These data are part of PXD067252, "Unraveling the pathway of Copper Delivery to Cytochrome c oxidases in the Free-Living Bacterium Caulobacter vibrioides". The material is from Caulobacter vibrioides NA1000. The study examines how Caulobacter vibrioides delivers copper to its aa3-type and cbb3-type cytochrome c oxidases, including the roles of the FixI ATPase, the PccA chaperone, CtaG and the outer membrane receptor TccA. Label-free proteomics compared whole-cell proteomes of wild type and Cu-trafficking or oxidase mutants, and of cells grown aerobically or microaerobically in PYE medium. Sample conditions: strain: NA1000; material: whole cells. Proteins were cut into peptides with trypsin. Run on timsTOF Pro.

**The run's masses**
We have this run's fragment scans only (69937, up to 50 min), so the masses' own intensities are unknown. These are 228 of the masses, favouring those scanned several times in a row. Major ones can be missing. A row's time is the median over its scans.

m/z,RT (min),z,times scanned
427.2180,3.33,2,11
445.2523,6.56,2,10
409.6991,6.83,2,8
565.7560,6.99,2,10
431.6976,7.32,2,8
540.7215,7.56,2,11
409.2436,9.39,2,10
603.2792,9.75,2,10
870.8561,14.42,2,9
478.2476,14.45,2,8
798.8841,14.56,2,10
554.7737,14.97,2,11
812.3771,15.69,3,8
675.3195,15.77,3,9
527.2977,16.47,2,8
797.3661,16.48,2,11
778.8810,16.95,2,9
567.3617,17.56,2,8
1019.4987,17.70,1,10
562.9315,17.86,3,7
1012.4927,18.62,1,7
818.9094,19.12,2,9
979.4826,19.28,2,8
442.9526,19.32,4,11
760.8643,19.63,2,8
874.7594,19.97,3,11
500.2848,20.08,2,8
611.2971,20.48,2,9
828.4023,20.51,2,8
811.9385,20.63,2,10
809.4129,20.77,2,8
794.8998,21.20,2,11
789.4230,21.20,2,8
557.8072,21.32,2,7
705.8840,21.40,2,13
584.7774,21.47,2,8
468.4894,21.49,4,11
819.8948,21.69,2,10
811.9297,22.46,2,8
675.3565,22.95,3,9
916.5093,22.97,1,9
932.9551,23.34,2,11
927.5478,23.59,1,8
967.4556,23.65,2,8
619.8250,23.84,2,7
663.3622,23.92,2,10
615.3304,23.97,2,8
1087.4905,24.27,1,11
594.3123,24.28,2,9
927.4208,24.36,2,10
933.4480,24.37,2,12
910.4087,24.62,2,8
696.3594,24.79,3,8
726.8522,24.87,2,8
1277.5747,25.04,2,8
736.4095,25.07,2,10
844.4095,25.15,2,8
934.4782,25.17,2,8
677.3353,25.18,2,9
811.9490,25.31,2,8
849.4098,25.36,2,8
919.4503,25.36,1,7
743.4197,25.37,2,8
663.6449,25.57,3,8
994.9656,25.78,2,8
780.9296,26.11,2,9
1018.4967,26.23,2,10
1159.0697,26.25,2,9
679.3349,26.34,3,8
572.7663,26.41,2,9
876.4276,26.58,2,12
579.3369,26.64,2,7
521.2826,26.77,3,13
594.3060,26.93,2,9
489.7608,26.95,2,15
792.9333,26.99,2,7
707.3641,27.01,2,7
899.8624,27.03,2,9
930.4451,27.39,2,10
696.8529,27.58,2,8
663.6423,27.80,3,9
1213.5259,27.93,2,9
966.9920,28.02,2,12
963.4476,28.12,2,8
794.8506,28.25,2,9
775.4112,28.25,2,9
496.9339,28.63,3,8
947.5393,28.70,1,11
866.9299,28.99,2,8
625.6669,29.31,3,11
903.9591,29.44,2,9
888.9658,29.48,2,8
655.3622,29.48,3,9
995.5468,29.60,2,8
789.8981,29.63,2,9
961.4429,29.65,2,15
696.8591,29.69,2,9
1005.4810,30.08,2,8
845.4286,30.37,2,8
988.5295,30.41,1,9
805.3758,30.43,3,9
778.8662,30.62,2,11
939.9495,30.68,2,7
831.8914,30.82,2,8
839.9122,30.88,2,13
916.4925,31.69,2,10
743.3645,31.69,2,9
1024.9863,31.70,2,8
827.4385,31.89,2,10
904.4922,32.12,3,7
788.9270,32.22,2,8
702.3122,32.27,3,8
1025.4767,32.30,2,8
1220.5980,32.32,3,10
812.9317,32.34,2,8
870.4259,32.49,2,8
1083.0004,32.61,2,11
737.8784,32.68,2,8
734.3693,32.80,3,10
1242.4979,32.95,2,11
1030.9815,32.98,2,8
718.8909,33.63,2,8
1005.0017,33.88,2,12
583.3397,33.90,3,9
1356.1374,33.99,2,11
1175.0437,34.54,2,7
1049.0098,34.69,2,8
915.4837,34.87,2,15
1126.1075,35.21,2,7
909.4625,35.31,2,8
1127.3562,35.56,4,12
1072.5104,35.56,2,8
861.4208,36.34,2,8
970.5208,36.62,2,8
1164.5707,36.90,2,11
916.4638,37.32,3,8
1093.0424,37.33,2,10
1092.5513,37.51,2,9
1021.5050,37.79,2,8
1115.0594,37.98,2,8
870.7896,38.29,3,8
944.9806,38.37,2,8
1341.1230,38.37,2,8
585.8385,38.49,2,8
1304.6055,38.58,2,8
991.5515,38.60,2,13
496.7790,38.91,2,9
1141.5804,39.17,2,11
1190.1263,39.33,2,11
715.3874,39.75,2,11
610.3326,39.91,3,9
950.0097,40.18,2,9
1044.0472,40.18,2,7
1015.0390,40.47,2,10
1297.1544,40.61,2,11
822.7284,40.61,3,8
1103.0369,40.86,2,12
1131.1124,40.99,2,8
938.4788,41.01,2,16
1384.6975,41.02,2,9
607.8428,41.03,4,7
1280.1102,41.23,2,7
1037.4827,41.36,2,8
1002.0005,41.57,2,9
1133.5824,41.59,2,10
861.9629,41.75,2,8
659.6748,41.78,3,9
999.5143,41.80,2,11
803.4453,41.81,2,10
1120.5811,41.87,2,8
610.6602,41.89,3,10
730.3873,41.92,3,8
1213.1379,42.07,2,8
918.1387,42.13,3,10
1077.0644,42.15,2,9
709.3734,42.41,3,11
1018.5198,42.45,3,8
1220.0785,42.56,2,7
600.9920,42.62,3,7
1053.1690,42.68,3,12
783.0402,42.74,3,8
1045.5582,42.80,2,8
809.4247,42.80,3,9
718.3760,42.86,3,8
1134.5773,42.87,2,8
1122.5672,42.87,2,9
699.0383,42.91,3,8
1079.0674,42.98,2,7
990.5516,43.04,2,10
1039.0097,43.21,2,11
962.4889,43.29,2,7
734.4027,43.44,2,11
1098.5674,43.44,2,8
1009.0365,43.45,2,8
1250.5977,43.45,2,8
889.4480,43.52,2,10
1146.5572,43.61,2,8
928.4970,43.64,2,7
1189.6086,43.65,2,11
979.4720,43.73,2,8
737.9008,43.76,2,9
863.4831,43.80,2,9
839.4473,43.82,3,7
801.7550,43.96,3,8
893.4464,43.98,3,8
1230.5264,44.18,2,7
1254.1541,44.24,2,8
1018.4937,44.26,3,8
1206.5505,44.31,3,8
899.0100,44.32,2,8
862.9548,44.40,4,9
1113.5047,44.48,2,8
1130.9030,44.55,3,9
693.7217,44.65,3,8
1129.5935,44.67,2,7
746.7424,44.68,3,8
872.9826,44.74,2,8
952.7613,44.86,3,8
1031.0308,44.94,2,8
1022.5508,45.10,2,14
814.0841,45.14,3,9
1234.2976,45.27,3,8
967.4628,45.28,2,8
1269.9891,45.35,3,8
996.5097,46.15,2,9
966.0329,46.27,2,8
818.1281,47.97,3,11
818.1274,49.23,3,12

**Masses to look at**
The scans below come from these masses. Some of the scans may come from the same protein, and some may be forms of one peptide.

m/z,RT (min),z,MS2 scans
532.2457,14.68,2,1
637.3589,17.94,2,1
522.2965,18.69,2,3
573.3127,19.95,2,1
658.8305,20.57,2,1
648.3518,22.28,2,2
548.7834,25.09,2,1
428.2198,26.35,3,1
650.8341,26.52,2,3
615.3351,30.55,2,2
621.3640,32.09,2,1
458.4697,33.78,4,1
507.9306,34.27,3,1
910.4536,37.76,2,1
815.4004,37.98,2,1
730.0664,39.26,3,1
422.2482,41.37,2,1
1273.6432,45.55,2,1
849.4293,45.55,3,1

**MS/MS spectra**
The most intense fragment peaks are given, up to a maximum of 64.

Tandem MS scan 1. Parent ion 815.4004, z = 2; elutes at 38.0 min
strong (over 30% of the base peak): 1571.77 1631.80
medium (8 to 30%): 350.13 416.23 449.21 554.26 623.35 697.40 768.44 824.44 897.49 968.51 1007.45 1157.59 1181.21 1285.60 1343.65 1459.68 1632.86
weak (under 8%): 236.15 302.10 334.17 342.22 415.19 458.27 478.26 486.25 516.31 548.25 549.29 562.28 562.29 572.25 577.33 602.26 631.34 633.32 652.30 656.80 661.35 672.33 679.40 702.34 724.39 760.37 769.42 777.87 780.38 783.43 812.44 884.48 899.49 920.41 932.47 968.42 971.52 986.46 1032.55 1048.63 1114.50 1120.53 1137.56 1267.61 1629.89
Sequence: SKFFLSC(cam)EDDLLR
Estimated probability: 0.90
Protein: Protein translocase subunit SecA (secA, B8H392)
Labelled peaks: y4 516.31, b5 623.35, y5 631.34, y6 760.37, y7 920.41, y8 1007.45, b9 1114.50, y9 1120.53, y10 1267.61
Likely also present: VYADVLAEAPIAPGSR [z=2] - b3 334.17, y4 416.23, b6 661.35, y7 697.40, y8 768.44, b9 932.47, y10 968.51

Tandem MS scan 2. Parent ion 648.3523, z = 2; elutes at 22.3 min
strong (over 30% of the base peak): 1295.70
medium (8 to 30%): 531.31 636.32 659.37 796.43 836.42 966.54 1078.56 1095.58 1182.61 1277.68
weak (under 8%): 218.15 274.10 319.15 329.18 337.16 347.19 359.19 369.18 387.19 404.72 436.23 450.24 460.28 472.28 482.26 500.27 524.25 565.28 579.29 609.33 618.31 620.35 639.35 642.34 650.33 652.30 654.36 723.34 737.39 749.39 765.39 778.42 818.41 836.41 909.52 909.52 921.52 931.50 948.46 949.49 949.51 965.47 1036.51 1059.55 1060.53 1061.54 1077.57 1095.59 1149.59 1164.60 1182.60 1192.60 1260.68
Sequence: LSEGLHQAIEAK
Estimated probability: 0.99
Protein: Protein translocase subunit SecA (secA, B8H392)
Labelled peaks: y2 218.15, int(SEG) 274.10, y3-H2O 329.18, int(HQA) 337.16, y3 347.19, a4 359.19, b4-H2O 369.18, b4 387.19, int(GLHQ) 436.23, int(LHQA) 450.24, y4 460.28, a5 472.28, b5-H2O 482.26, b5 500.27, y5 531.31, p-H2O^2+ 639.35, y6-NH3 642.34, y6 659.37, a7 737.39, b7 765.39, y7-H2O 778.42, y7 796.43, b8-H2O 818.41, b8 836.42, y8 909.52, a9 921.52, b9-H2O 931.50, b9 949.51, y9 966.54, b10-H2O 1060.53, b10-H2O iso1 1061.54, y10-H2O 1077.57, b10 1078.56, y10 1095.58, b11 1149.59, y11-H2O 1164.60, y11 1182.61, p 1295.70

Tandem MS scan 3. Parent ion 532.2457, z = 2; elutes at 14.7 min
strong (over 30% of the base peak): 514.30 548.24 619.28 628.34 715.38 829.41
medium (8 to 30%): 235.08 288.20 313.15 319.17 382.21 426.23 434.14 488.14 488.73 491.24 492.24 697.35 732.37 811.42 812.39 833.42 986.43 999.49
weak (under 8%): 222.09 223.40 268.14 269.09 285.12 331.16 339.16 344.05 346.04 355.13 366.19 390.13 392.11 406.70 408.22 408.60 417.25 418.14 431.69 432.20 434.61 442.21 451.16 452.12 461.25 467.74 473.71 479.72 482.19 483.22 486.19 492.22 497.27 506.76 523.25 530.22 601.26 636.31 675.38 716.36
Sequence: SM(ox)NSNPELR
Estimated probability: 0.99
Protein: Uncharacterized protein (CCNA_00111, A0A0H3C3T1)
Labelled peaks: b2 235.08, b3-CH4SO 285.12, y2 288.20, y7-NH3^2+ 406.70, y3 417.25, b4-H2O 418.14, y8-H2O^2+ 479.72, b5-CH4SO 486.19, y8^2+ 488.73, y4-NH3 497.27, y4 514.30, y5 628.34, y6-H2O 697.35, y6 715.38, y7-NH3 812.39, y7 829.41

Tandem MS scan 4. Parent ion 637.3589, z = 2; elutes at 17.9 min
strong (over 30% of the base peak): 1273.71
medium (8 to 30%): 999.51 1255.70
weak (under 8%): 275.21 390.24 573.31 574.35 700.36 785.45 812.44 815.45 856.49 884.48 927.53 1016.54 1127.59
Sequence: ARLETEIADKK
Estimated probability: 0.90
Protein: Protein translocase subunit SecA (secA, B8H392)
Labelled peaks: y2 275.21, y3 390.24, y5 574.35, b6 700.36, a8 856.49, b8 884.48, b9 999.51, b10 1127.59, p 1273.71

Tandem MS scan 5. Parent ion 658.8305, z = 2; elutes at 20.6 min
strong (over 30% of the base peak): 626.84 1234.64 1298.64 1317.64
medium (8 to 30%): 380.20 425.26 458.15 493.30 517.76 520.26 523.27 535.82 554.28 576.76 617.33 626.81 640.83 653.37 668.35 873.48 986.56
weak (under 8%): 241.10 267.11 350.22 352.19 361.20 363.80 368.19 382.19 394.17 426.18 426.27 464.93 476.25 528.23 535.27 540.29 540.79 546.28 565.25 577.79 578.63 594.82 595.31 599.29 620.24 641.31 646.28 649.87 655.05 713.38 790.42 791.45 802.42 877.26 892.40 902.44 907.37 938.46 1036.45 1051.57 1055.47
Sequence: EHLM(ox)HLDHLR
Estimated probability: 0.90
Protein: Protein translocase subunit SecA (secA, B8H392)
Labelled peaks: a3 352.19, b3 380.20, y3 425.26, y4-NH3 523.27, y4 540.29, b5-H2O 646.28, y5 653.37, y6 790.42, b7 892.40

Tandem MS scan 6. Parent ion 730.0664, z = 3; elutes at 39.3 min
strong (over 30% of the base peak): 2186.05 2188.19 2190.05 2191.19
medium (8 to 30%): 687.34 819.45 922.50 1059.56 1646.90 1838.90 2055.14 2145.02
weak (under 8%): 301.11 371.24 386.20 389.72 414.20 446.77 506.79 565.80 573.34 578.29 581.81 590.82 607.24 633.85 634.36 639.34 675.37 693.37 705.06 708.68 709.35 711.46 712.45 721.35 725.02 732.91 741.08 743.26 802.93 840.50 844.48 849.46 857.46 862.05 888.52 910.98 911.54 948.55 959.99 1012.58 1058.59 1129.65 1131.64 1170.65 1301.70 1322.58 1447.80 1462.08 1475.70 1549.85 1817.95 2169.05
Sequence: GQDLKPSPVHAFAEGLGLPVR
Estimated probability: 0.99
Protein: Methionyl-tRNA formyltransferase (fmt, B8GYF1)
Labelled peaks: b3 301.11, y3 371.24, a4 386.20, b4 414.20, b11^2+ 565.80, y12^2+ 633.85, b6 639.34, b7-NH3 709.35, y7 711.46, y8 840.50, y9 911.54, b9 922.50, y10 1058.59, b10 1059.56, y11 1129.65, y15 1549.85, y16 1646.90, b18 1817.95, p 2188.19

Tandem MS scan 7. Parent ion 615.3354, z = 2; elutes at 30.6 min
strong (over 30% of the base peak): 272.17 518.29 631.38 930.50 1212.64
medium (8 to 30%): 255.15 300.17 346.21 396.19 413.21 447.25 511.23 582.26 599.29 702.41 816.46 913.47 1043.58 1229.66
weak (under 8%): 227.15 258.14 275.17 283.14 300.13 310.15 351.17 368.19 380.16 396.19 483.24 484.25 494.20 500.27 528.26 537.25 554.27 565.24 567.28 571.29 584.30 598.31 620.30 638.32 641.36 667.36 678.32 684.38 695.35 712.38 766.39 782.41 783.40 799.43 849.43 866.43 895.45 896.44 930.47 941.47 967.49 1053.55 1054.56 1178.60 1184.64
Sequence: WLNNAIATAQK
Estimated probability: 0.99
Protein: Protein translocase subunit SecA (secA, B8H392)
Labelled peaks: y2-NH3 258.14, a2 272.17, y2 275.17, int(NNA) 300.13, b2 300.17, y3 346.21, int(LNNA) 413.21, y4 447.25, b4-NH3 511.23, y5 518.29, b4 528.26, a5 571.29, b5-NH3 582.26, b5 599.29, y6 631.38, a6 684.38, b6-NH3 695.35, y7 702.41, b6 712.38, b7-NH3 766.39, y8-NH3 799.43, y8 816.46, y9-NH3 913.47, y9 930.50, y10 1043.58, p 1229.66

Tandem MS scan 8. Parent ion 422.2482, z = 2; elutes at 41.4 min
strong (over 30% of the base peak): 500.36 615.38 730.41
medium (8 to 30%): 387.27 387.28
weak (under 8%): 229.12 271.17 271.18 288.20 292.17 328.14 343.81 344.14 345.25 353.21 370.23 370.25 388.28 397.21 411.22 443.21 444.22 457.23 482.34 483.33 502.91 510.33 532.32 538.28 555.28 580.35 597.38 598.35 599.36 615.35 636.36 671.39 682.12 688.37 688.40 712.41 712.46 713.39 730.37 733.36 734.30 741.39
Sequence: IDDLVLR
Estimated probability: 0.99
Protein: Protein translocase subunit SecA (secA, B8H392)
Labelled peaks: b2 229.12, y2-NH3 271.17, y2 288.20, b3 344.14, y3-NH3 370.25, y3 387.27, int(DDLV) 443.21, b4 457.23, y4-H2O 482.34, y4-NH3 483.33, y4 500.36, b5-H2O 538.28, y5-NH3 598.35, y5 615.38, y6-H2O 712.41, y6-NH3 713.39, y6 730.41

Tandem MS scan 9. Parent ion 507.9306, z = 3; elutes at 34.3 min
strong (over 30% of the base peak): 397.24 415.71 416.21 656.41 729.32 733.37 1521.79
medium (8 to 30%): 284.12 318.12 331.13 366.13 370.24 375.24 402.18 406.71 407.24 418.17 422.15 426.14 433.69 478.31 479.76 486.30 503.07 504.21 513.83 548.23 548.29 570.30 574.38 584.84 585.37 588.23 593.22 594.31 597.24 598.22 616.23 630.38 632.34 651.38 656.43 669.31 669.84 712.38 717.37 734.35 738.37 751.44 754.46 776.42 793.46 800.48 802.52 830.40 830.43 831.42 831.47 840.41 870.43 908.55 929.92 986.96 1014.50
Sequence: HGC(cam)FNLHASLLPR
Estimated probability: 0.90
Protein: Methionyl-tRNA formyltransferase (fmt, B8GYF1)
Labelled peaks: y7^2+ 397.24, int(C(cam)FN) 422.15, b7^2+ 433.69, b9-NH3^2+ 504.21, y5 585.37, b5-H2O 598.22, b5 616.23, y6 656.41, b6 729.32, y7 793.46, p 1521.79

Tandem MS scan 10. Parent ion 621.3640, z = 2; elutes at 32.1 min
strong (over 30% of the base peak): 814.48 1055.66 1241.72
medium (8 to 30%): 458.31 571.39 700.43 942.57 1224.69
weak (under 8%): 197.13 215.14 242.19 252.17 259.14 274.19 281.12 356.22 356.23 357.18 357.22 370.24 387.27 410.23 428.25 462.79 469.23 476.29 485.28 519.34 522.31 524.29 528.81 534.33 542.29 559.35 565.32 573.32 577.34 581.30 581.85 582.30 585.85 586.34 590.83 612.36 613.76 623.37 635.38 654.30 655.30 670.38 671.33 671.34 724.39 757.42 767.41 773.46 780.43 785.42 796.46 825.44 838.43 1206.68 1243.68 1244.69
Sequence: ADLKNEIALVR
Estimated probability: 0.99
Protein: DUF1640 domain-containing protein (CCNA_02554, A0A0H3CA28)
Labelled peaks: int(LK) 242.19, y2 274.19, int(LKN) 356.23, int(NEI) 357.18, y3-NH3 370.24, y3 387.27, b4-H2O 410.23, b4 428.25, y4 458.31, y8-H2O^2+ 462.79, b5 542.29, y5 571.39, y10-NH3^2+ 577.34, y10^2+ 585.85, p-H2O^2+ 612.36, b6-NH3 654.30, b6 671.33, y6 700.43, y7-H2O 796.46, y7 814.48, b8-NH3 838.43, y8 942.57, y9 1055.66, p 1241.72

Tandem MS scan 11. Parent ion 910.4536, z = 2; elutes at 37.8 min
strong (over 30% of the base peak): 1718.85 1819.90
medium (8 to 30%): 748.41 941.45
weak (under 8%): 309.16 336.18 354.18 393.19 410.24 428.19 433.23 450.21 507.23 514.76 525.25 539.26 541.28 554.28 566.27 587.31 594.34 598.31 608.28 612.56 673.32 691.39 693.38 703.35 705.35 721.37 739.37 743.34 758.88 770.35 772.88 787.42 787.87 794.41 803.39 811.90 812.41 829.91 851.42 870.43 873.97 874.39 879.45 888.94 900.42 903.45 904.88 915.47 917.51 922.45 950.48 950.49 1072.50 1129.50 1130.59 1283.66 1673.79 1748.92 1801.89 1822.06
Sequence: TPPGWSLMAMGPPNHVK
Estimated probability: 0.99
Protein: Uncharacterized protein (CCNA_00111, A0A0H3C3T1)
Labelled peaks: int(PPN) 309.16, int(PGWS) 428.19, int(PPGWS) 525.25, b5 539.26, y5 594.34, b6-H2O 608.28, y6 691.39, b7-H2O 721.37, b7 739.37, y7 748.41, b15^2+ 787.87, y16-NH3^2+ 851.42, b8 870.43, y8 879.45, b9 941.45, y9 950.49, b10 1072.50, b11 1129.50, b16 1673.79, y16 1718.85, p 1819.90

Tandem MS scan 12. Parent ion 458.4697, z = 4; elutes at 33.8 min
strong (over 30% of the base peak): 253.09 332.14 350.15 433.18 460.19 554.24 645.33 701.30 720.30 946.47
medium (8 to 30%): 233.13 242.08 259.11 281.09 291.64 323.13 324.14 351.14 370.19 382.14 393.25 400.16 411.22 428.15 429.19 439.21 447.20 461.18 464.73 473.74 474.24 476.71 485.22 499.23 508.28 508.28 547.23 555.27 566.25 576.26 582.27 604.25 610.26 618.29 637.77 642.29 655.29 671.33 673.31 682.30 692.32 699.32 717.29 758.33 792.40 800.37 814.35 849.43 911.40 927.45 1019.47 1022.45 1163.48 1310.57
Sequence: FQPDHPYPGFHDFVK
Estimated probability: 0.99
Protein: Uncharacterized protein (CCNA_00111, A0A0H3C3T1)
Labelled peaks: b2-NH3 259.11, int(PDH) 350.15, y3 393.25, int(FHD) 400.16, int(PGFH) 439.21, y8-H2O^2+ 464.73, y8^2+ 473.74, int(HDFV) 499.23, y4 508.28, int(FHDF) 547.23, int(PGFHD) 554.24, y9^2+ 555.27, int(PDHPY) 610.26, y5 645.33, int(PYPGFH) 699.32, int(PGFHDF) 701.30, y6 792.40, y7 849.43, y8 946.47

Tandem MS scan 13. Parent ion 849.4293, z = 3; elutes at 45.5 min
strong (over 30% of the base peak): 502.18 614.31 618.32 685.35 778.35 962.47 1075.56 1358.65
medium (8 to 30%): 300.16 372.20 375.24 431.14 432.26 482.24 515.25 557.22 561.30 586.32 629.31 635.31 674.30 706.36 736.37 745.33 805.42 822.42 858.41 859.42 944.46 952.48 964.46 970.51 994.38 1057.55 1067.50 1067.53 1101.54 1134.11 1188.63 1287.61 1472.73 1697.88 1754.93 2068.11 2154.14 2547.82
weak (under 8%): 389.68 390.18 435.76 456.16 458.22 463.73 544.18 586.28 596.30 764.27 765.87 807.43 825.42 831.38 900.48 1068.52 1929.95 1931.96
Sequence: VEAASGVAGTTLDDALLIAC(cam)GEGSIR
Estimated probability: 0.99
Protein: Methionyl-tRNA formyltransferase (fmt, B8GYF1)
Labelled peaks: b3 300.16, y3 375.24, y7^2+ 389.68, y4 432.26, b5 458.22, b6 515.25, y5 561.30, a7 586.32, b7-H2O 596.30, b7 614.31, y6 618.32, b8 685.35, y14-H2O^2+ 736.37, y7 778.35, y8-H2O 831.38, b11 944.46, y9 962.47, b12 1057.55, y10 1075.56, y11 1188.63, b14 1287.61, b15 1358.65, b18 1697.88

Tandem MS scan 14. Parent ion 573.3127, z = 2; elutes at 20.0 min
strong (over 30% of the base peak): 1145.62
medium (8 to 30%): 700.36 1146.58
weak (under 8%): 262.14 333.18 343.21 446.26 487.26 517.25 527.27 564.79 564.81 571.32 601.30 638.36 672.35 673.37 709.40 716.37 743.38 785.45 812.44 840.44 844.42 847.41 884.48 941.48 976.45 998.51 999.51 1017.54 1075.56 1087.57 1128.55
Compared with scan 4, the neutral mass is about 128.09 Da lighter. Shared peaks include that scan's b6, b8 and b9. Moved by the same mass: that scan's y3 to 262.14 (y2 here), y5 to 446.26 (y4 here).
Sequence: ARLETEIADK
Estimated probability: 0.99
Protein: Protein translocase subunit SecA (secA, B8H392)
Labelled peaks: y2 262.14, y3 333.18, y4 446.26, b5 571.32, b6 700.36, b8 884.48, b9 999.51, p 1145.62
Likely also present: FGPTAANGSPAR [z=2] - y3 343.21, y5 487.26, y6 601.30, y7 672.35, y8 743.38, y9 844.42, y10 941.48, y11 998.51

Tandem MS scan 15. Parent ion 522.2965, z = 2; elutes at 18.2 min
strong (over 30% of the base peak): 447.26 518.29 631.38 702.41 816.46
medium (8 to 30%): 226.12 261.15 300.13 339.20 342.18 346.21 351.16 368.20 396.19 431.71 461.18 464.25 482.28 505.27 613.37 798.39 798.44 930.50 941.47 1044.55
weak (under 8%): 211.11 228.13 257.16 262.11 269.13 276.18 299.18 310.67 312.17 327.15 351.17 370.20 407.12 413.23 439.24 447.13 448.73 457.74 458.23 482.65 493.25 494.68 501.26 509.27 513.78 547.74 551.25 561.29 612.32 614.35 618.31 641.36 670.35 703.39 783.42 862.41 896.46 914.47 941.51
Against scan 7, the neutral mass is about 186.08 Da lighter. Recurring here: scan 7's y3, y4, y5, y6, y7, y8 and y9. Shifted by that mass: scan 7's b4 to 342.18 (b3 here).
Sequence: LNNAIATAQK
Estimated probability: 0.99
Protein: Protein translocase subunit SecA (secA, B8H392)
Labelled peaks: b2-NH3 211.11, b3 342.18, y3 346.21, b4-NH3 396.19, y4 447.26, y5-NH3 501.26, b5-NH3 509.27, p-NH3^2+ 513.78, y5 518.29, y6-H2O 613.37, y6-NH3 614.35, y6 631.38, y7 702.41, y8-H2O 798.44, y8 816.46, y9 930.50

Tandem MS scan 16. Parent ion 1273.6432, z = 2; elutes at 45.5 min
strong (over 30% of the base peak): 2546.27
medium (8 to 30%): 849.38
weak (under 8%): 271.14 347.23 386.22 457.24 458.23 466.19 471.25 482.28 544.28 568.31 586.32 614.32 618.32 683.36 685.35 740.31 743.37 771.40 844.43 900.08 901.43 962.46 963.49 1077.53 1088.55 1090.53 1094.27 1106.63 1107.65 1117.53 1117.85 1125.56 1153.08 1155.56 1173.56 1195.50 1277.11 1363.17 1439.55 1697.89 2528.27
Same neutral mass as scan 13, in a different charge state and at about the same time. The peaks in common include scan 13's b7, b8, b18, y6 and y9.
Sequence: VEAASGVAGTTLDDALLIAC(cam)GEGSIR
Estimated probability: 0.90
Protein: Methionyl-tRNA formyltransferase (fmt, B8GYF1)
Labelled peaks: b5 458.23, a7 586.32, b7 614.32, y6 618.32, b8 685.35, y8 849.38, y9 962.46, y22^2+ 1088.55, b18 1697.89, p 2546.27

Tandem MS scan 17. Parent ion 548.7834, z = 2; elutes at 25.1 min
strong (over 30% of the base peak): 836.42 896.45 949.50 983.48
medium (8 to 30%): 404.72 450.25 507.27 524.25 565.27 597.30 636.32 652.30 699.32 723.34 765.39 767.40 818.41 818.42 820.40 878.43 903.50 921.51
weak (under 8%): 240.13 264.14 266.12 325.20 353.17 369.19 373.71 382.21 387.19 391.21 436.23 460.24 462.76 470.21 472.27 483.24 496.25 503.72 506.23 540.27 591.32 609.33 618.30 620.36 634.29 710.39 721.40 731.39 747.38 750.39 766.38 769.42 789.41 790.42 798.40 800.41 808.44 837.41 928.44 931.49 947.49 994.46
Relative to scan 2, the neutral mass is about 199.14 Da lighter. Recurring here: that scan's b4, b7, b8 and b9. Moved by the same mass: that scan's y6 to 460.24 (y4 here), y7 to 597.30 (y5 here), y8 to 710.39 (y6 here), y9 to 767.40 (y7 here), y10 to 896.45 (y8 here).
Sequence: LSEGLHQAIE
Estimated probability: 0.99
Protein: Protein translocase subunit SecA (secA, B8H392)
Labelled peaks: int(HQ) 266.12, b4 387.19, int(GLHQ) 436.23, y4 460.24, y9-H2O^2+ 483.24, p-NH3^2+ 540.27, y5 597.30, y6 710.39, b7-H2O 747.38, y7-NH3 750.39, b7 765.39, y7 767.40, a8 808.44, b8-H2O 818.42, b8 836.42, y8-H2O 878.43, y8 896.45, a9 921.51, b9-H2O 931.49, b9 949.50, y9 983.48

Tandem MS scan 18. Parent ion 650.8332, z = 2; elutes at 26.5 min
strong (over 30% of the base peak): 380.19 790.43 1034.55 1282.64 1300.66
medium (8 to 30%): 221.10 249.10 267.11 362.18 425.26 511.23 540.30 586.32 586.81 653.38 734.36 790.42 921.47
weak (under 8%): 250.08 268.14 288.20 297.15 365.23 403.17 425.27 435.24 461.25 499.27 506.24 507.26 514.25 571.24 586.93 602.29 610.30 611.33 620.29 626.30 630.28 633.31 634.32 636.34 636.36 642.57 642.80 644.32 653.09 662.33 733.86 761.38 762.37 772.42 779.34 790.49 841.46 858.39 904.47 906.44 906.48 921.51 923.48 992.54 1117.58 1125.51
Relative to scan 5, the neutral mass is about 15.99 Da lighter. Recurring here: scan 5's b3, y3, y4, y5 and y6.
Sequence: EHLMHLDHLR
Estimated probability: 0.99
Protein: Protein translocase subunit SecA (secA, B8H392)
Labelled peaks: b2-H2O 249.10, b2 267.11, y2 288.20, b3-H2O 362.18, b3 380.19, y3 425.26, y7^2+ 461.25, b4 511.23, y4 540.30, y9^2+ 586.32, b5-H2O 630.28, y5-NH3 636.34, y5 653.38, b6 761.38, y6-H2O 772.42, y6 790.43, b7-H2O 858.39, y7 921.47, y8 1034.55, p 1300.66

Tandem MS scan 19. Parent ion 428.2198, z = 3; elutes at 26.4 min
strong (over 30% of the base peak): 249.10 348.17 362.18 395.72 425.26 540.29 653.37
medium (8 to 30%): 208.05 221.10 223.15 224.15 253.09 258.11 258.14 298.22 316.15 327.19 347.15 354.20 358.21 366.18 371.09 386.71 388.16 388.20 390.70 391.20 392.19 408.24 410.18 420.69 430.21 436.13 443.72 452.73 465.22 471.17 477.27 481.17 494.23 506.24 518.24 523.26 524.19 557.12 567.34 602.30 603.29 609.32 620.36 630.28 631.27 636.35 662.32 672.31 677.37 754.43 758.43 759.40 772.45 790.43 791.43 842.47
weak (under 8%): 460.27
Relative to scan 18, this peptide measures about 18.01 Da lighter. Shared peaks include scan 18's y3, y4, y5 and y6. Moved by the same mass: scan 18's b2 to 249.10, b3 to 362.18.
Sequence: (pyro)-EHLMHLDHLR
Estimated probability: 0.70
Alternative assignments: anything else - 0.30
Protein: Protein translocase subunit SecA (secA, B8H392), if the peptide is right
Labelled peaks: a2 221.10, b2 249.10, int(DH) 253.09, y5^2+ 327.19, b3 362.18, y6-H2O^2+ 386.71, y6^2+ 395.72, y3-NH3 408.24, b7-H2O^2+ 420.69, y3 425.26, y7-NH3^2+ 452.73, y4-NH3 523.26, y4 540.29, b5 630.28, y5-NH3 636.35, y5 653.37, y6 790.43

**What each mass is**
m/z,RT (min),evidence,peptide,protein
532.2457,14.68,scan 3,SM(ox)NSNPELR,Uncharacterized protein (A0A0H3C3T1)
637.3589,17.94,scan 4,ARLETEIADKK,secA
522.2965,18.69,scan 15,LNNAIATAQK,secA
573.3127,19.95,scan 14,ARLETEIADK,secA
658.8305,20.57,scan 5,EHLM(ox)HLDHLR,secA
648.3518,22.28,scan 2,LSEGLHQAIEAK,secA
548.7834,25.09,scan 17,LSEGLHQAIE,secA
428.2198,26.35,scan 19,(pyro)-EHLMHLDHLR (uncertain),"secA, if the peptide is right"
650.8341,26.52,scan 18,EHLMHLDHLR,secA
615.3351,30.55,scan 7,WLNNAIATAQK,secA
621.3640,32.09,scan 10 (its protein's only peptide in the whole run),ADLKNEIALVR,DUF1640 domain-containing protein (A0A0H3CA28) (rests on one peptide)
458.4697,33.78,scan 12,FQPDHPYPGFHDFVK,Uncharacterized protein (A0A0H3C3T1)
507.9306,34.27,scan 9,HGC(cam)FNLHASLLPR,fmt
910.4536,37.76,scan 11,TPPGWSLMAMGPPNHVK,Uncharacterized protein (A0A0H3C3T1)
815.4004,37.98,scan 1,SKFFLSC(cam)EDDLLR,secA
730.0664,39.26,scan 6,GQDLKPSPVHAFAEGLGLPVR,fmt
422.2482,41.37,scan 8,IDDLVLR,secA
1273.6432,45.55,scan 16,VEAASGVAGTTLDDALLIAC(cam)GEGSIR,fmt
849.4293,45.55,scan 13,VEAASGVAGTTLDDALLIAC(cam)GEGSIR,fmt

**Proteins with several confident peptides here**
- Scans 1, 2, 4, 5, 7, 8, 14, 15, 17 and 18: 9 peptides of Protein translocase subunit SecA (secA, B8H392). These scans cover residues 339-350, 547-557, 596-608, 634-644, 696-702 and 788-797 of its 923 residues. Scan 19 may belong here too.
- Scans 3, 11 and 12: 3 peptides of Uncharacterized protein (CCNA_00111, A0A0H3C3T1). These scans cover residues 70-84, 102-118 and 177-185 of its 248 residues.
- Scans 6, 9, 13 and 16: 3 peptides of Methionyl-tRNA formyltransferase (fmt, B8GYF1). These scans cover residues 40-60, 101-113 and 253-278 of its 308 residues.